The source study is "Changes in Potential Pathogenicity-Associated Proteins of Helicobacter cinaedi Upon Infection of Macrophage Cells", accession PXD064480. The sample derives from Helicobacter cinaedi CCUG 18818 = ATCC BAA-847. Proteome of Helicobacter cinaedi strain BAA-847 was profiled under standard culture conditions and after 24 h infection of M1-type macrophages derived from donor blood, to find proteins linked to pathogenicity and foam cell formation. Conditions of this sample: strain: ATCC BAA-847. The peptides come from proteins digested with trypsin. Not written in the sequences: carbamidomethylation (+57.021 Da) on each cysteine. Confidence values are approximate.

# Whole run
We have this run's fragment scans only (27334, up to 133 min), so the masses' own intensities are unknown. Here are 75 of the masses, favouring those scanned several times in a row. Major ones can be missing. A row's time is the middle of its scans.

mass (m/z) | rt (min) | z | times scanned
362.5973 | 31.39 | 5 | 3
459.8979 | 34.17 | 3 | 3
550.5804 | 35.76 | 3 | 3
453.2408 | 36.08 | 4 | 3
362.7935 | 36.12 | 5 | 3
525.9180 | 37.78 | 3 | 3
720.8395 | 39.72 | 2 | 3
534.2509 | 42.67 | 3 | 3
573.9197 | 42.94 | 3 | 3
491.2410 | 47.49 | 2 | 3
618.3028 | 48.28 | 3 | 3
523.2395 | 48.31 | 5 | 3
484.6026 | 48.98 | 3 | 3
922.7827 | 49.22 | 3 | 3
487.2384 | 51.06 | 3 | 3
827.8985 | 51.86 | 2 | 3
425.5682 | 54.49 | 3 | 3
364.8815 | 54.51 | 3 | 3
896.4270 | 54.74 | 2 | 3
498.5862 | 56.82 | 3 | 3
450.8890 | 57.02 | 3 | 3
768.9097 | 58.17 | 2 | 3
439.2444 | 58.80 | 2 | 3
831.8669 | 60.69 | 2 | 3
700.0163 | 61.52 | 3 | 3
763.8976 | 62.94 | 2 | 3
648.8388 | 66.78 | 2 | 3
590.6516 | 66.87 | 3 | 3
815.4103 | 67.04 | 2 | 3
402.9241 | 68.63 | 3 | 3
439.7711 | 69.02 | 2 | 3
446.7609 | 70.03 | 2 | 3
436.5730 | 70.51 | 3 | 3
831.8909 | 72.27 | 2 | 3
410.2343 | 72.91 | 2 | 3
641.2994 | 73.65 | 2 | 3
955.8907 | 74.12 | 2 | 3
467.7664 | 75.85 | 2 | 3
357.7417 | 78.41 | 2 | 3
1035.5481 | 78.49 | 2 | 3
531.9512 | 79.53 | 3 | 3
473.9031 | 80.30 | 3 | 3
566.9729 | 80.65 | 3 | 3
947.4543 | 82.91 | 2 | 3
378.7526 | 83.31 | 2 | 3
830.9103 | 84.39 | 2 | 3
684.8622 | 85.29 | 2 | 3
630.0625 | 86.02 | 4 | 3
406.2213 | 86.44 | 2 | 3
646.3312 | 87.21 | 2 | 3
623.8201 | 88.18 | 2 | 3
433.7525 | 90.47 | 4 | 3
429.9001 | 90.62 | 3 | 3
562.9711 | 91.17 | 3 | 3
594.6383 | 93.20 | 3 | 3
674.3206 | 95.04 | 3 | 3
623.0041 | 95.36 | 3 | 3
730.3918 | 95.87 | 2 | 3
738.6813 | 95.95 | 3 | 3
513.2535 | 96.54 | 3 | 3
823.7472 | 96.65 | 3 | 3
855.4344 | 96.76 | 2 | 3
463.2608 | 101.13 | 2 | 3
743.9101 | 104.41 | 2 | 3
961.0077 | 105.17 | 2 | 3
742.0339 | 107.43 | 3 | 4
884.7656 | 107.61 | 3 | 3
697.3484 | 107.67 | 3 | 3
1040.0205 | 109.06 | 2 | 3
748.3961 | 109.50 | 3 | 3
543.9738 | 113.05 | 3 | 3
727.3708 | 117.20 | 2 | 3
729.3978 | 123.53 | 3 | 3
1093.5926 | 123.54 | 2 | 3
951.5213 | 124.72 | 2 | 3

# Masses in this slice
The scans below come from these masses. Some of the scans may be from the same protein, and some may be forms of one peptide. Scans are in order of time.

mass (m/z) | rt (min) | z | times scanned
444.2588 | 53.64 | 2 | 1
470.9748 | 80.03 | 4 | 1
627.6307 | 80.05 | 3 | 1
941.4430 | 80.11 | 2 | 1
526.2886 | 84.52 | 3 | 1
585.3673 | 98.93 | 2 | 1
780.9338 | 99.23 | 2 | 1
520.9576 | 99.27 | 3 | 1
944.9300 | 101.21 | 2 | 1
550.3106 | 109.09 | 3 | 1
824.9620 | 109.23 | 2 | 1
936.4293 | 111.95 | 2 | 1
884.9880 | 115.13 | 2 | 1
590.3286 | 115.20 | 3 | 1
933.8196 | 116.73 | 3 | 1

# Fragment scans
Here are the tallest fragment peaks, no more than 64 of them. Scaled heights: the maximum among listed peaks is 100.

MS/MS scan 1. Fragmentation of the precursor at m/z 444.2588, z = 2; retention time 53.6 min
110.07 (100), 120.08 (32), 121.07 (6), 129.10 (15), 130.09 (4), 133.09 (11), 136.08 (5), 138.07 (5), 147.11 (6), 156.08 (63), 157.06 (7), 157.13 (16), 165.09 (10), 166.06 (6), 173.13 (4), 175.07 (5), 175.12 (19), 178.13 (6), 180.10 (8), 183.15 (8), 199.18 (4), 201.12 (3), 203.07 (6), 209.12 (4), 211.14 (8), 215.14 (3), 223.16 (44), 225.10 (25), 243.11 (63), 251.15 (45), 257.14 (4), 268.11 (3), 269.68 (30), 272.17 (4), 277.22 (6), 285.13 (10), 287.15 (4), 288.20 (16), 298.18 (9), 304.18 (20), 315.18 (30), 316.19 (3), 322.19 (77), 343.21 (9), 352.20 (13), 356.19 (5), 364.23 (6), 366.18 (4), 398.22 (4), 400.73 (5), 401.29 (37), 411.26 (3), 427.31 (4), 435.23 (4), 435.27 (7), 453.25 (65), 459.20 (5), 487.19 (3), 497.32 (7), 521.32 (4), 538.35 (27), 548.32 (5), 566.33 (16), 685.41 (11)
Rank 1: ALHIPISH - 99%
Interpreted peaks: {"110.07": "imm H", "138.07": "y1-H2O", "156.08": "y1", "157.13": "a2", "173.13": "int(IS-CO)", "183.15": "int(IP-CO)", "201.12": "int(IS)", "211.14": "int(IP)", "223.16": "int(LH-CO)", "225.10": "y2-H2O", "243.11": "y2", "251.15": "int(LH)", "298.18": "int(PIS)", "304.18": "b3-H2O", "322.19": "b3", "352.20": "y6++", "356.19": "y3", "364.23": "int(LHI)", "411.26": "int(IPIS)", "435.23": "y4-H2O", "435.27": "b4", "453.25": "y4", "548.32": "y5-H2O", "566.33": "y5"}

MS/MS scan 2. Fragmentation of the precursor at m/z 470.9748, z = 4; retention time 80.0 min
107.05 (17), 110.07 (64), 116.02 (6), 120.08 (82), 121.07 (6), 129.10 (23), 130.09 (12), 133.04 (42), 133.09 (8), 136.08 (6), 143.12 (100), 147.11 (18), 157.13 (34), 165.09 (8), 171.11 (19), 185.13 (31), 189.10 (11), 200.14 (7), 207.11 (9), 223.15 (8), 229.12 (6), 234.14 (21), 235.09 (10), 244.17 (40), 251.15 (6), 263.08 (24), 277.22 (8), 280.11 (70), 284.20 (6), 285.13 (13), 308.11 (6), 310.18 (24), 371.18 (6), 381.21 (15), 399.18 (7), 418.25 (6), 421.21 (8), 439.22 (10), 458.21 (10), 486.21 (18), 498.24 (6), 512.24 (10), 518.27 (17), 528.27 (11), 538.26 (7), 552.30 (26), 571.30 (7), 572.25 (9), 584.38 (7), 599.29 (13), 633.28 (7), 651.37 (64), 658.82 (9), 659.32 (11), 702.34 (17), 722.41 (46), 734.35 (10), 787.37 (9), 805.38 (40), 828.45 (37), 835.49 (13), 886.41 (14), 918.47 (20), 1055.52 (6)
Rank 1: AVCFSGGFHIATDHFSK - 99%
Interpreted peaks: {"110.07": "imm H", "120.08": "imm F", "129.10": "y1-H2O", "130.09": "y1-NH3", "133.04": "imm C(cam)", "143.12": "a2", "147.11": "y1", "171.11": "b2", "234.14": "y2", "381.21": "y3", "399.18": "int(GGFH)", "518.27": "y4", "528.27": "y9++", "658.82": "y12++", "659.32": "y12++ iso1", "702.34": "y13++", "734.35": "y6", "787.37": "y7-H2O", "805.38": "y7", "918.47": "y8", "1055.52": "y9"}

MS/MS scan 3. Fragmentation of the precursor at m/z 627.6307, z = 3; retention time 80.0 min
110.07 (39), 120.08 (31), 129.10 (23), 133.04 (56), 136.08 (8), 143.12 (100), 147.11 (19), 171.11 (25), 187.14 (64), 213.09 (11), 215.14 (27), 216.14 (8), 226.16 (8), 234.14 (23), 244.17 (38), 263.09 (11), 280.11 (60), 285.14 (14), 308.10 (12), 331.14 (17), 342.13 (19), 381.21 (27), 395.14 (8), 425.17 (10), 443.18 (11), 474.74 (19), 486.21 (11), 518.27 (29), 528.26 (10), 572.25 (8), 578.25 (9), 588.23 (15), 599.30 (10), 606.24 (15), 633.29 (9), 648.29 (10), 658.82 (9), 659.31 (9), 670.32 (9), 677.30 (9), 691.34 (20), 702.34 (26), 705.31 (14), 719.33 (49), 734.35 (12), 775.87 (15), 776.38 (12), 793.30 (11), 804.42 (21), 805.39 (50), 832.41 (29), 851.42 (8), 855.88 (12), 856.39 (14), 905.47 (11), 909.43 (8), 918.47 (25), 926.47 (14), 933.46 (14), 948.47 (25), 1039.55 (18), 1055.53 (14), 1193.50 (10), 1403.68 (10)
The same neutral mass as scan 2, in a different charge state and at about the same time. Recurring here: that scan's y4, y6, y7, y8, y9, y9++, y12++ and y13++.
Rank 1: AVCFSGGFHIATDHFSK - 99%
Interpreted peaks: {"110.07": "imm H", "120.08": "imm F", "129.10": "y1-H2O", "133.04": "imm C(cam)", "143.12": "a2", "147.11": "y1", "171.11": "b2", "234.14": "y2", "331.14": "b3", "381.21": "y3", "395.14": "int(CFS)", "518.27": "y4", "528.26": "y9++", "658.82": "y12++", "702.34": "y13++", "734.35": "y6", "775.87": "y14++", "805.39": "y7", "855.88": "y15++", "856.39": "y15++ iso1", "918.47": "y8", "1055.53": "y9", "1403.68": "y13"}

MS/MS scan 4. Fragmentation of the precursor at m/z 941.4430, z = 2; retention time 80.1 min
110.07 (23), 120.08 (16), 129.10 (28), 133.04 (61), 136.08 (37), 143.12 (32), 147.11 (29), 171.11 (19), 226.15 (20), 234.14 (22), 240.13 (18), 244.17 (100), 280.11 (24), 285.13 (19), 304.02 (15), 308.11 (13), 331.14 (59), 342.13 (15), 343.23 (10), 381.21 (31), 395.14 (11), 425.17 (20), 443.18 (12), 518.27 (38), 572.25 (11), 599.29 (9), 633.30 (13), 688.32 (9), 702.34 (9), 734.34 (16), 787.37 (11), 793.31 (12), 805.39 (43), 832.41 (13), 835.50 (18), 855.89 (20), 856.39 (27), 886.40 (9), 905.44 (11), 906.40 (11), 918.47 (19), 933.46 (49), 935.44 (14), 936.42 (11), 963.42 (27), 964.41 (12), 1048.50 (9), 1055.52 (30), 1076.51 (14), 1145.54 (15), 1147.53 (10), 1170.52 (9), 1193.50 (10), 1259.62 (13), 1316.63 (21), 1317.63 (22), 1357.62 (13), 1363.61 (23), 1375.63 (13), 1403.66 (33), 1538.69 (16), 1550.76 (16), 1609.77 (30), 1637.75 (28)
Rank 1: AVCFSGGFHIATDHFSK picked at isotope +1 - 99%
Interpreted peaks: {"110.07": "imm H", "120.08": "imm F", "129.10": "y1-H2O", "133.04": "imm C(cam)", "143.12": "a2", "147.11": "y1", "171.11": "b2", "234.14": "y2", "280.11": "int(CF-CO)", "285.13": "int(FH)", "308.11": "int(CF)", "331.14": "b3", "381.21": "y3", "395.14": "int(CFS)", "518.27": "y4", "633.30": "y5", "702.34": "y13++", "734.34": "y6", "787.37": "y7-H2O", "805.39": "y7", "855.89": "y15++", "856.39": "y15++ iso1", "918.47": "y8", "963.42": "b9", "1048.50": "a10", "1055.52": "y9", "1076.51": "b10", "1147.53": "b11", "1259.62": "y11", "1316.63": "y12", "1317.63": "y12 iso1", "1363.61": "b13", "1403.66": "y13", "1550.76": "y14"}

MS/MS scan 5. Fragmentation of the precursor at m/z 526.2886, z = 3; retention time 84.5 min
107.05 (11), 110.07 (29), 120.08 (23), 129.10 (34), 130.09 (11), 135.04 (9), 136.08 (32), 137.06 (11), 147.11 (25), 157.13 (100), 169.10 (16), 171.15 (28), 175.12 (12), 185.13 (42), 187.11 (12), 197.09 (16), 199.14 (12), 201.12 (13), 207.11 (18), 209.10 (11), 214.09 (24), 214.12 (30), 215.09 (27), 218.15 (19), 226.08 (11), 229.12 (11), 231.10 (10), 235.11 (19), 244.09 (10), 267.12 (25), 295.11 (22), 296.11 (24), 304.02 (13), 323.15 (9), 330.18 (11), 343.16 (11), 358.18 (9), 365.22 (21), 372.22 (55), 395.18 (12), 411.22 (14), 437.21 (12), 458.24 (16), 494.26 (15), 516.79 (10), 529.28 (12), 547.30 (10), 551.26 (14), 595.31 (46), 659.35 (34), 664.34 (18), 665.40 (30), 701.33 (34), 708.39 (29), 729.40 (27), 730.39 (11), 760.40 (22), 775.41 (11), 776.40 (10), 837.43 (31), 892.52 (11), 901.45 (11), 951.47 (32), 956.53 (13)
Rank 1: ALDIAHNLPLM[+15.9949]PGAK - 99%
Interpreted peaks: {"110.07": "imm H", "129.10": "y1-H2O", "130.09": "y1-NH3", "147.11": "y1", "157.13": "a2", "185.13": "b2", "201.12": "y2-NH3", "218.15": "y2", "323.15": "int(AHN)", "358.18": "int(PLM[+15.9949])", "372.22": "y4", "437.21": "int(DIAH)", "547.30": "y10++", "665.40": "y7-CH4SO", "729.40": "y7", "956.53": "y9"}

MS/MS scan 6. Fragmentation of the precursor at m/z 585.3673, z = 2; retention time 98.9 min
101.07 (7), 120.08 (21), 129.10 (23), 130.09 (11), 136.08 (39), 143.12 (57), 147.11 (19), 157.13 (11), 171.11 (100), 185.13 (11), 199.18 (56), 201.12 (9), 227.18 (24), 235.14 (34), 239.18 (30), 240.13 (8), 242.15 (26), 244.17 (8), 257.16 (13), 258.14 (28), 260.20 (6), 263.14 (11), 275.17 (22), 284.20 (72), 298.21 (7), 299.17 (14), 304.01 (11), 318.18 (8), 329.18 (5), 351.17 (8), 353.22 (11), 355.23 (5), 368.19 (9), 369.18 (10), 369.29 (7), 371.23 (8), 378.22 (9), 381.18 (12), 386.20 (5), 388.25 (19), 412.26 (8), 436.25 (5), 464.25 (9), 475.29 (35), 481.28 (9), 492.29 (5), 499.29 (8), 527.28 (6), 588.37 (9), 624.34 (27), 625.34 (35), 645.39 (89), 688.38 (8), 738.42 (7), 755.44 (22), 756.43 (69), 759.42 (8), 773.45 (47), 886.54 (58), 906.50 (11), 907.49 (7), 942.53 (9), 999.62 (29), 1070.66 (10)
Rank 1: VALLQGLSLQK - 99%
Interpreted peaks: {"101.07": "imm Q", "129.10": "y1-H2O", "130.09": "y1-NH3", "143.12": "a2", "147.11": "y1", "157.13": "int(AL-CO)", "171.11": "b2", "185.13": "int(AL)", "199.18": "int(LL-CO)", "201.12": "int(LS)", "227.18": "int(LL)", "242.15": "int(LQ)", "257.16": "y2-H2O", "258.14": "y2-NH3", "275.17": "y2", "284.20": "b3", "298.21": "int(ALL)", "299.17": "int(LQG)", "329.18": "int(SLQ)", "355.23": "int(LLQ)", "371.23": "y3-NH3", "378.22": "y7-H2O++", "386.20": "int(QGLS)", "388.25": "y3", "412.26": "int(LLQG)", "475.29": "y4", "588.37": "y5", "645.39": "y6", "755.44": "y7-H2O", "756.43": "y7-NH3", "773.45": "y7", "886.54": "y8", "999.62": "y9", "1070.66": "y10"}

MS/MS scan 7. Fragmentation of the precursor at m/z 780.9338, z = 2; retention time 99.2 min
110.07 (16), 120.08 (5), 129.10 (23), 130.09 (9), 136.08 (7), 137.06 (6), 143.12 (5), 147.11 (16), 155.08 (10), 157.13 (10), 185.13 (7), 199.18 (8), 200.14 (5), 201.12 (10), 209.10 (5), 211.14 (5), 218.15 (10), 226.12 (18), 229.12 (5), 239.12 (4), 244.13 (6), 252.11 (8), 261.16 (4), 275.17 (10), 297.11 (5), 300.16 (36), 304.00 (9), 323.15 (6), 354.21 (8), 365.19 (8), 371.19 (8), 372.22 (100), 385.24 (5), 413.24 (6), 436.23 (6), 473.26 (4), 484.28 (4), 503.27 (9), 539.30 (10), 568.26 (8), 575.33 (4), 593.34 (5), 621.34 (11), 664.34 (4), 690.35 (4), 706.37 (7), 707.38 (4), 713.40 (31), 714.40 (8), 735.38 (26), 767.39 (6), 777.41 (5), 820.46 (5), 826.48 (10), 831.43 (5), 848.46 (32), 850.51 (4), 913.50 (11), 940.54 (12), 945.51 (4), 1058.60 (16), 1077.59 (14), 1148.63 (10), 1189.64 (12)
Compared with scan 5, the neutral mass is about 15.99 Da lighter. Shared peaks include that scan's b2, y1, y2 and y4. Moved by the same mass, divided by the ion's charge: scan 5's y7 to 713.40, y9 to 940.54, y10++ to 539.30.
Rank 1: ALDIAHNLPLMPGAK - 99%
Interpreted peaks: {"110.07": "imm H", "129.10": "y1-H2O", "130.09": "y1-NH3", "147.11": "y1", "155.08": "int(PG)", "157.13": "a2", "185.13": "b2", "200.14": "y2-H2O", "201.12": "y2-NH3", "209.10": "int(AH)", "211.14": "int(LP)", "218.15": "y2", "226.12": "int(PGA)", "229.12": "int(LD)", "252.11": "int(HN)", "275.17": "y3", "300.16": "b3", "323.15": "int(AHN)", "354.21": "y4-H2O", "372.22": "y4", "385.24": "a4", "413.24": "b4", "436.23": "int(IAHN)", "473.26": "b9++", "484.28": "b5", "503.27": "y5", "539.30": "y10++", "593.34": "a6", "621.34": "b6", "707.38": "a7", "713.40": "y7", "735.38": "b7", "826.48": "y8", "831.43": "b8-NH3", "848.46": "b8", "940.54": "y9", "945.51": "b9", "1058.60": "b10", "1077.59": "y10", "1148.63": "y11", "1189.64": "b11"}

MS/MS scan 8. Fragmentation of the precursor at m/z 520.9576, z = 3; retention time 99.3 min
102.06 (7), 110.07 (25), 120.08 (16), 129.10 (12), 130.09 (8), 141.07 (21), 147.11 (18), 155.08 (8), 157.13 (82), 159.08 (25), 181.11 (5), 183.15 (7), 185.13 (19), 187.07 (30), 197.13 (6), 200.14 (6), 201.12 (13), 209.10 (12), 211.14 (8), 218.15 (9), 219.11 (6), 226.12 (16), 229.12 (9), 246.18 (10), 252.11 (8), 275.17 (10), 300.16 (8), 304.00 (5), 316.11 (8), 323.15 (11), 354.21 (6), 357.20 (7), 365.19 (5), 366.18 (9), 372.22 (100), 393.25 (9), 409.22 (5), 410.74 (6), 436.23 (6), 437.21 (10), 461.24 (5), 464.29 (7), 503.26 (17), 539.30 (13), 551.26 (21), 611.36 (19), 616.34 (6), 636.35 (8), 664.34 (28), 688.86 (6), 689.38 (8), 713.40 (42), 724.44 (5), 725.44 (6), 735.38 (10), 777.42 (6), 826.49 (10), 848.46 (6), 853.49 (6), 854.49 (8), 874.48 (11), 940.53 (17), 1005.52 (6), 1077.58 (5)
Same neutral mass as scan 7, at another charge and at about the same time. Recurring here: scan 7's y3, y4, y5, y7, y8, y9, y10 and y10++.
Rank 1: ALDIAHNLPLMPGAK - 99%
Interpreted peaks: {"110.07": "imm H", "129.10": "y1-H2O", "130.09": "y1-NH3", "147.11": "y1", "155.08": "int(PG)", "157.13": "a2", "181.11": "int(AH-CO)", "183.15": "int(LP-CO)", "185.13": "b2", "200.14": "y2-H2O", "201.12": "y2-NH3", "209.10": "int(AH)", "211.14": "int(LP)", "218.15": "y2", "226.12": "int(PGA)", "229.12": "int(LD)", "252.11": "int(HN)", "275.17": "y3", "300.16": "b3", "323.15": "int(AHN)", "354.21": "y4-H2O", "357.20": "y7++", "365.19": "int(HNL)", "372.22": "y4", "436.23": "int(IAHN)", "437.21": "int(DIAH)", "503.26": "y5", "539.30": "y10++", "616.34": "y6", "688.86": "y13++", "713.40": "y7", "735.38": "b7", "826.49": "y8", "848.46": "b8", "940.53": "y9", "1077.58": "y10"}
Probably co-isolated: GEEIFAFVK (2+), giving b2 187.07, y2 246.18, b3 316.11, y3 393.25, y4 464.29, y5 611.36, y6 724.44, y7 853.49

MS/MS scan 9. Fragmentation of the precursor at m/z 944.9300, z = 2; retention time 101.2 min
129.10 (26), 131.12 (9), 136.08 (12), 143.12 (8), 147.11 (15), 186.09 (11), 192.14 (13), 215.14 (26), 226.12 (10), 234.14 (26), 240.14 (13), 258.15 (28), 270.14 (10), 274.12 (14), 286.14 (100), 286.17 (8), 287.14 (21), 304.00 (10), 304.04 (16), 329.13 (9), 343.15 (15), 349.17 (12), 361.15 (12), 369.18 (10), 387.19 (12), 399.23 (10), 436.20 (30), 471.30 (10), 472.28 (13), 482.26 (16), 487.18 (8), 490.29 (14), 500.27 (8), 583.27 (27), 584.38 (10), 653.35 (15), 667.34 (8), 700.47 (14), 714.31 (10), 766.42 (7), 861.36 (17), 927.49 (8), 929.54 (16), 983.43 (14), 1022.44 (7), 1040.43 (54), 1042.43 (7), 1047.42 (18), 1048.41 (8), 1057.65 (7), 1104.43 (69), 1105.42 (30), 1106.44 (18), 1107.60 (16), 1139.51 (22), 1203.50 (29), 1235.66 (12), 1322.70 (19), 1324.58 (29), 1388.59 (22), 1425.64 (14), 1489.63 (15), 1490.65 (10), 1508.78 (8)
Rank 1: DGILTGQVGGEM[+15.9949]MFSDSK picked at isotope +1 - 95%
Interpreted peaks: {"129.10": "y1-H2O", "147.11": "y1", "186.09": "int(GQ)", "215.14": "int(LT)", "234.14": "y2", "258.15": "a3", "286.14": "b3", "349.17": "y3", "399.23": "b4", "436.20": "y4", "472.28": "a5", "482.26": "b5-H2O", "500.27": "b5", "583.27": "y5", "667.34": "b7-H2O", "714.31": "y6", "766.42": "b8-H2O", "861.36": "y7", "1040.43": "y10-CH4SO", "1047.42": "y9", "1104.43": "y10", "1139.51": "y11-CH4SO", "1203.50": "y11", "1324.58": "y13-CH4SO", "1388.59": "y13", "1425.64": "y14-CH4SO", "1489.63": "y14"}

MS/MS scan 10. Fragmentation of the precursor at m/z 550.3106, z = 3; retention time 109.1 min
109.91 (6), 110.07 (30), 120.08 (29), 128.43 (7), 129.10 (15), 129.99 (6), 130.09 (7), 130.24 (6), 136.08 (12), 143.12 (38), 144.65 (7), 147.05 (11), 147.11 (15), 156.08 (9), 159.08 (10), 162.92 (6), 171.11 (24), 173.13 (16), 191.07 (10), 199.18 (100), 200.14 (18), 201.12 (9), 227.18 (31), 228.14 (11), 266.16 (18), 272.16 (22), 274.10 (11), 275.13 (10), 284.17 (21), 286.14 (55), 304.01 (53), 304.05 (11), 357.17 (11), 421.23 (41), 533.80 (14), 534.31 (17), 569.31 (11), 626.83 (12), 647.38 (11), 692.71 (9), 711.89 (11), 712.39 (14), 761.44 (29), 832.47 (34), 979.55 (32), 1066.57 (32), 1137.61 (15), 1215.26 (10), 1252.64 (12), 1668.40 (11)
Rank 1: ILGLDASFANILHHK - 99%
Interpreted peaks: {"110.07": "imm H", "120.08": "imm F", "129.10": "y1-H2O", "130.09": "y1-NH3", "143.12": "int(LG-CO)", "147.11": "y1", "159.08": "int(AS)", "171.11": "int(LG)", "199.18": "a2", "200.14": "int(NI-CO)", "227.18": "b2", "228.14": "int(NI)", "266.16": "y2-H2O", "274.10": "int(DAS)", "275.13": "int(HH)", "284.17": "y2", "286.14": "int(GLD)", "357.17": "int(GLDA)", "421.23": "y3", "533.80": "y9++", "534.31": "y4", "569.31": "y10++", "626.83": "y11++", "711.89": "y13++", "712.39": "y13++ iso1", "761.44": "y6", "832.47": "y7", "979.55": "y8", "1066.57": "y9", "1137.61": "y10", "1252.64": "y11"}

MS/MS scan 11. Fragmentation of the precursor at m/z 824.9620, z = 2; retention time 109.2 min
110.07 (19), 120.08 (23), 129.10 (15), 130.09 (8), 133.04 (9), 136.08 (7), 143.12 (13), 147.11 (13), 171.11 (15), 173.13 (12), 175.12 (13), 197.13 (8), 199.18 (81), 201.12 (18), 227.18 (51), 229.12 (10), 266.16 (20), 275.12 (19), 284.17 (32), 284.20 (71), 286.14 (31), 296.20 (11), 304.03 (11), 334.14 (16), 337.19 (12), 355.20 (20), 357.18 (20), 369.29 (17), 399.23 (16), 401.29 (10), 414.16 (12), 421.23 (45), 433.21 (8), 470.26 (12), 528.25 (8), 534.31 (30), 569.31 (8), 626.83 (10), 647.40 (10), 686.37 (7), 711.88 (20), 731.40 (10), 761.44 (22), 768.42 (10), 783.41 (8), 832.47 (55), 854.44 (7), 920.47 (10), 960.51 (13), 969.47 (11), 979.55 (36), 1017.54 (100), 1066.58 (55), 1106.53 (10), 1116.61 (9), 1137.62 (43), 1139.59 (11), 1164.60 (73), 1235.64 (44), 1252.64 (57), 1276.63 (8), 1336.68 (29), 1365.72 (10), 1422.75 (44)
The same neutral mass as scan 10, in a different charge state and at about the same time. The peaks in common include scan 10's y7, y8, y9, y10, y10++, y11, y11++ and y13++.
Rank 1: ILGLDASFANILHHK - 99%
Interpreted peaks: {"110.07": "imm H", "120.08": "imm F", "129.10": "y1-H2O", "130.09": "y1-NH3", "143.12": "int(LG-CO)", "147.11": "y1", "171.11": "int(LG)", "199.18": "a2", "227.18": "b2", "229.12": "int(LD)", "266.16": "y2-H2O", "275.12": "int(HH)", "284.17": "y2", "284.20": "b3", "286.14": "int(GLD)", "357.18": "int(GLDA)", "399.23": "int(LGLD)", "421.23": "y3", "534.31": "y4", "569.31": "y10++", "626.83": "y11++", "647.40": "y5", "711.88": "y13++", "761.44": "y6", "768.42": "y14++", "832.47": "y7", "979.55": "y8", "1066.58": "y9", "1137.62": "y10", "1252.64": "y11", "1365.72": "y12", "1422.75": "y13"}
Probably co-isolated: ISITAFGQTNTDILR (2+), giving y1 175.12, b2 201.12, y3 401.29, y6 731.40, y8 960.51, y9 1017.54, y10 1164.60, y11 1235.64, y12 1336.68

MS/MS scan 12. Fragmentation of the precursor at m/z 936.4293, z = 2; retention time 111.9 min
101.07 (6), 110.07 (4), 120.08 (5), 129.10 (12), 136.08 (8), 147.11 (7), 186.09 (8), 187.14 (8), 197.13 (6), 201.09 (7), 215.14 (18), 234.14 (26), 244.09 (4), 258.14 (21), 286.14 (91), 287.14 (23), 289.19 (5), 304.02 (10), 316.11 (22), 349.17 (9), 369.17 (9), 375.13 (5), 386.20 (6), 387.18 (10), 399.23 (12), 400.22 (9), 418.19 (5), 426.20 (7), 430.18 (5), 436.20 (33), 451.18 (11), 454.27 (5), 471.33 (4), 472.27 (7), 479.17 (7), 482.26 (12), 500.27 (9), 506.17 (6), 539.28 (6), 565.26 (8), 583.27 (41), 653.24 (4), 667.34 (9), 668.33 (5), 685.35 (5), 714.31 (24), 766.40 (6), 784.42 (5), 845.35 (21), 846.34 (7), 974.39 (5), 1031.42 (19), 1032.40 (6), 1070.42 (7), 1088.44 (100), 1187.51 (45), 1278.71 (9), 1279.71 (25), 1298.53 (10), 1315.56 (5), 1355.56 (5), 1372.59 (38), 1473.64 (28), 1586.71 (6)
Rank 1: DGILTGQVGGEMMFSDSK - 99%
Interpreted peaks: {"101.07": "imm Q", "120.08": "imm F", "129.10": "y1-H2O", "147.11": "y1", "186.09": "int(GQ)", "187.14": "int(LT-CO)", "197.13": "int(LT-H2O)", "215.14": "int(LT)", "234.14": "y2", "244.09": "int(GGE)", "258.14": "a3", "286.14": "b3", "287.14": "int(TGQ)", "349.17": "y3", "375.13": "int(GGEM)", "386.20": "int(TGQV)", "399.23": "b4", "418.19": "y4-H2O", "436.20": "y4", "472.27": "a5", "482.26": "b5-H2O", "500.27": "b5", "539.28": "b6-H2O", "565.26": "y5-H2O", "583.27": "y5", "667.34": "b7-H2O", "685.35": "b7", "714.31": "y6", "766.40": "b8-H2O", "784.42": "b8", "845.35": "y7", "974.39": "y8", "1031.42": "y9", "1070.42": "y10-H2O", "1088.44": "y10", "1187.51": "y11", "1298.53": "y12-NH3", "1315.56": "y12", "1355.56": "y13-NH3", "1372.59": "y13", "1473.64": "y14", "1586.71": "y15"}

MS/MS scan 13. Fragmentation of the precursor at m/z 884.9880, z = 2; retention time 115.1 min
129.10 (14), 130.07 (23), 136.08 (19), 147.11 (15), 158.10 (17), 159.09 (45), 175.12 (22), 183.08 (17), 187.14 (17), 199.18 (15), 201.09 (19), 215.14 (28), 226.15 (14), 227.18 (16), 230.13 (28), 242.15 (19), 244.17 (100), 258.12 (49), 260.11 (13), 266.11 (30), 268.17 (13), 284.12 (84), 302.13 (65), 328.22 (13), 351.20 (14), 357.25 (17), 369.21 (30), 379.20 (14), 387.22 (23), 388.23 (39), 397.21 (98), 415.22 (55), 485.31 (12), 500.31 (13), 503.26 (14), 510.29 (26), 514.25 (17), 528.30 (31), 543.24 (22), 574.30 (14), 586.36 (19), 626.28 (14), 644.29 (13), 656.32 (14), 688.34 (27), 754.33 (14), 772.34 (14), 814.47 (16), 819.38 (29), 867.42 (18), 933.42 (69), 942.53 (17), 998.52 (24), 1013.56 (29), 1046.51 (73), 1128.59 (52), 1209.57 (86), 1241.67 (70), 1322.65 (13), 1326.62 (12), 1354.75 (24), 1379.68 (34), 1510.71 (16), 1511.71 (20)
Rank 1: EATLIIDAQDLTQIPK - 99%
Interpreted peaks: {"129.10": "y1-H2O", "147.11": "y1", "183.08": "b2-H2O", "187.14": "int(TL-CO)", "199.18": "int(LI-CO)", "201.09": "b2", "215.14": "int(TL)", "226.15": "y2-H2O", "227.18": "int(LI)", "242.15": "int(QI)", "244.17": "y2", "284.12": "b3-H2O", "302.13": "b3", "328.22": "int(TLI)", "357.25": "y3", "387.22": "a4", "397.21": "b4-H2O", "415.22": "b4", "485.31": "y4", "500.31": "a5", "510.29": "b5-H2O", "528.30": "b5", "814.47": "y7", "942.53": "y8", "1013.56": "y9", "1128.59": "y10", "1241.67": "y11", "1354.75": "y12"}

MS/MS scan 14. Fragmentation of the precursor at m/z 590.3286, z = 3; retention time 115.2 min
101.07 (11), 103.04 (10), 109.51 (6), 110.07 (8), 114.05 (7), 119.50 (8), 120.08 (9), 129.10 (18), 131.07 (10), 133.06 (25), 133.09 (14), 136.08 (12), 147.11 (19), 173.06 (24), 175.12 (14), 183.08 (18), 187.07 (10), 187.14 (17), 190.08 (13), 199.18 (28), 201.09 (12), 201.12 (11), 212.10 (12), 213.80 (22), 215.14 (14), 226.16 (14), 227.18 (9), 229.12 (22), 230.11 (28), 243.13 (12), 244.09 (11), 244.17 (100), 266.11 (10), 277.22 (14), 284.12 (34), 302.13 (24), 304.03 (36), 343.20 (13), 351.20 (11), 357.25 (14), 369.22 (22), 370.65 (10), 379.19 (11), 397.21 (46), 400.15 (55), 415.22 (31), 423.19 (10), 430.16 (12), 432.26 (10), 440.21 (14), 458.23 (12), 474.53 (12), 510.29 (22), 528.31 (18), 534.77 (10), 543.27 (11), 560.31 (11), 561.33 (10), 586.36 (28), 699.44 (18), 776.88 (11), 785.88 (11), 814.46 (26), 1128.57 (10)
Same neutral mass as scan 13, at another charge and at about the same time. Shared peaks include that scan's b2, b3, b4, b5, y1, y2 and y3.
Rank 1: EATLIIDAQDLTQIPK - 99%
Interpreted peaks: {"101.07": "imm Q", "129.10": "y1-H2O", "147.11": "y1", "183.08": "b2-H2O", "201.09": "b2", "226.16": "y2-H2O", "244.17": "y2", "284.12": "b3-H2O", "302.13": "b3", "343.20": "int(LTQ)", "357.25": "y3", "397.21": "b4-H2O", "415.22": "b4", "430.16": "int(DAQD)", "510.29": "b5-H2O", "528.31": "b5", "586.36": "y5", "699.44": "y6"}

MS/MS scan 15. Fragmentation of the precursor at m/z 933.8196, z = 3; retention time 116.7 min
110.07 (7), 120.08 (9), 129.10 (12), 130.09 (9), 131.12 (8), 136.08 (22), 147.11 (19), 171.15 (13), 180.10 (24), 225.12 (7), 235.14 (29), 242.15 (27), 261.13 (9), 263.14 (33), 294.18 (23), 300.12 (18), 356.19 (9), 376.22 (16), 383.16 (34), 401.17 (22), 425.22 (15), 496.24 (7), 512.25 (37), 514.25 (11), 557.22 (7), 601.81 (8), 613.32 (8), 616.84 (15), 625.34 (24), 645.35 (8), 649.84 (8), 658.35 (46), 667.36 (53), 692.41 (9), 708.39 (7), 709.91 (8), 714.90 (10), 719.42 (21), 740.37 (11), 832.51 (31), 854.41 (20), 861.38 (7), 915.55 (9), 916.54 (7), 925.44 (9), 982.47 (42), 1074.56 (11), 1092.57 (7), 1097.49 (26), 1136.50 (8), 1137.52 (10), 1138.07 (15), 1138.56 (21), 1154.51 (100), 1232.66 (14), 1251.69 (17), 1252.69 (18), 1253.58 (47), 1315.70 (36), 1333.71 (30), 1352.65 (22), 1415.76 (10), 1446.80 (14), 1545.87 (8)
Rank 1: LQNLLHITPSDTIVVGDGANDLSMFK picked at isotope +1 - 99%
Interpreted peaks: {"110.07": "imm H", "120.08": "imm F", "129.10": "y1-H2O", "130.09": "y1-NH3", "147.11": "y1", "225.12": "b2-NH3", "242.15": "b2", "294.18": "y2", "300.12": "int(PSD)", "356.19": "b3", "401.17": "int(TPSD)", "425.22": "y3", "512.25": "y4", "514.25": "int(PSDTI)", "613.32": "int(PSDTIV)", "616.84": "b11++", "625.34": "y5", "658.35": "b12-H2O++", "667.36": "b12++", "714.90": "b13-H2O++", "719.42": "b6", "740.37": "y6", "832.51": "b7", "854.41": "y7", "925.44": "y8", "982.47": "y9", "1097.49": "y10", "1136.50": "y11-H2O", "1154.51": "y11", "1232.66": "b11", "1253.58": "y12", "1315.70": "b12-H2O", "1333.71": "b12", "1352.65": "y13", "1446.80": "b13", "1545.87": "b14"}

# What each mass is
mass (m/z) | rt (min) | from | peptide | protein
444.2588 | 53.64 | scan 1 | ALHIPISH | serB
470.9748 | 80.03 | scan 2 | AVCFSGGFHIATDHFSK | serB
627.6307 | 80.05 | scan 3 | AVCFSGGFHIATDHFSK | serB
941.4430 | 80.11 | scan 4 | AVCFSGGFHIATDHFSK picked at isotope +1 | serB
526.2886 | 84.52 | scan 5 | ALDIAHNLPLM[+15.9949]PGAK | serB
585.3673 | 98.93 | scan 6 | VALLQGLSLQK | serB
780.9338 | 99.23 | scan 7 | ALDIAHNLPLMPGAK | serB
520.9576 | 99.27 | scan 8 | ALDIAHNLPLMPGAK | serB
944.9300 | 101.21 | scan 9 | DGILTGQVGGEM[+15.9949]MFSDSK picked at isotope +1 | serB
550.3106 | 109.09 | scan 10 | ILGLDASFANILHHK | serB
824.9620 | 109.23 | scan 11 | ILGLDASFANILHHK | serB
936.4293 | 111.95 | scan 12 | DGILTGQVGGEMMFSDSK | serB
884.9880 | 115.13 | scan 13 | EATLIIDAQDLTQIPK | serB
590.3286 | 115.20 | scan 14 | EATLIIDAQDLTQIPK | serB
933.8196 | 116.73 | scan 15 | LQNLLHITPSDTIVVGDGANDLSMFK picked at isotope +1 | serB

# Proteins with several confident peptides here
- Scans 1, 2, 3, 4, 5, 6, 7, 8, 9, 10, 11, 12, 13, 14 and 15: 8 peptides of Phosphoserine phosphatase (serB, A0AAI8MPJ0). These scans cover residues 57-82, 95-144, 151-176 and 193-216 of its 216 residues.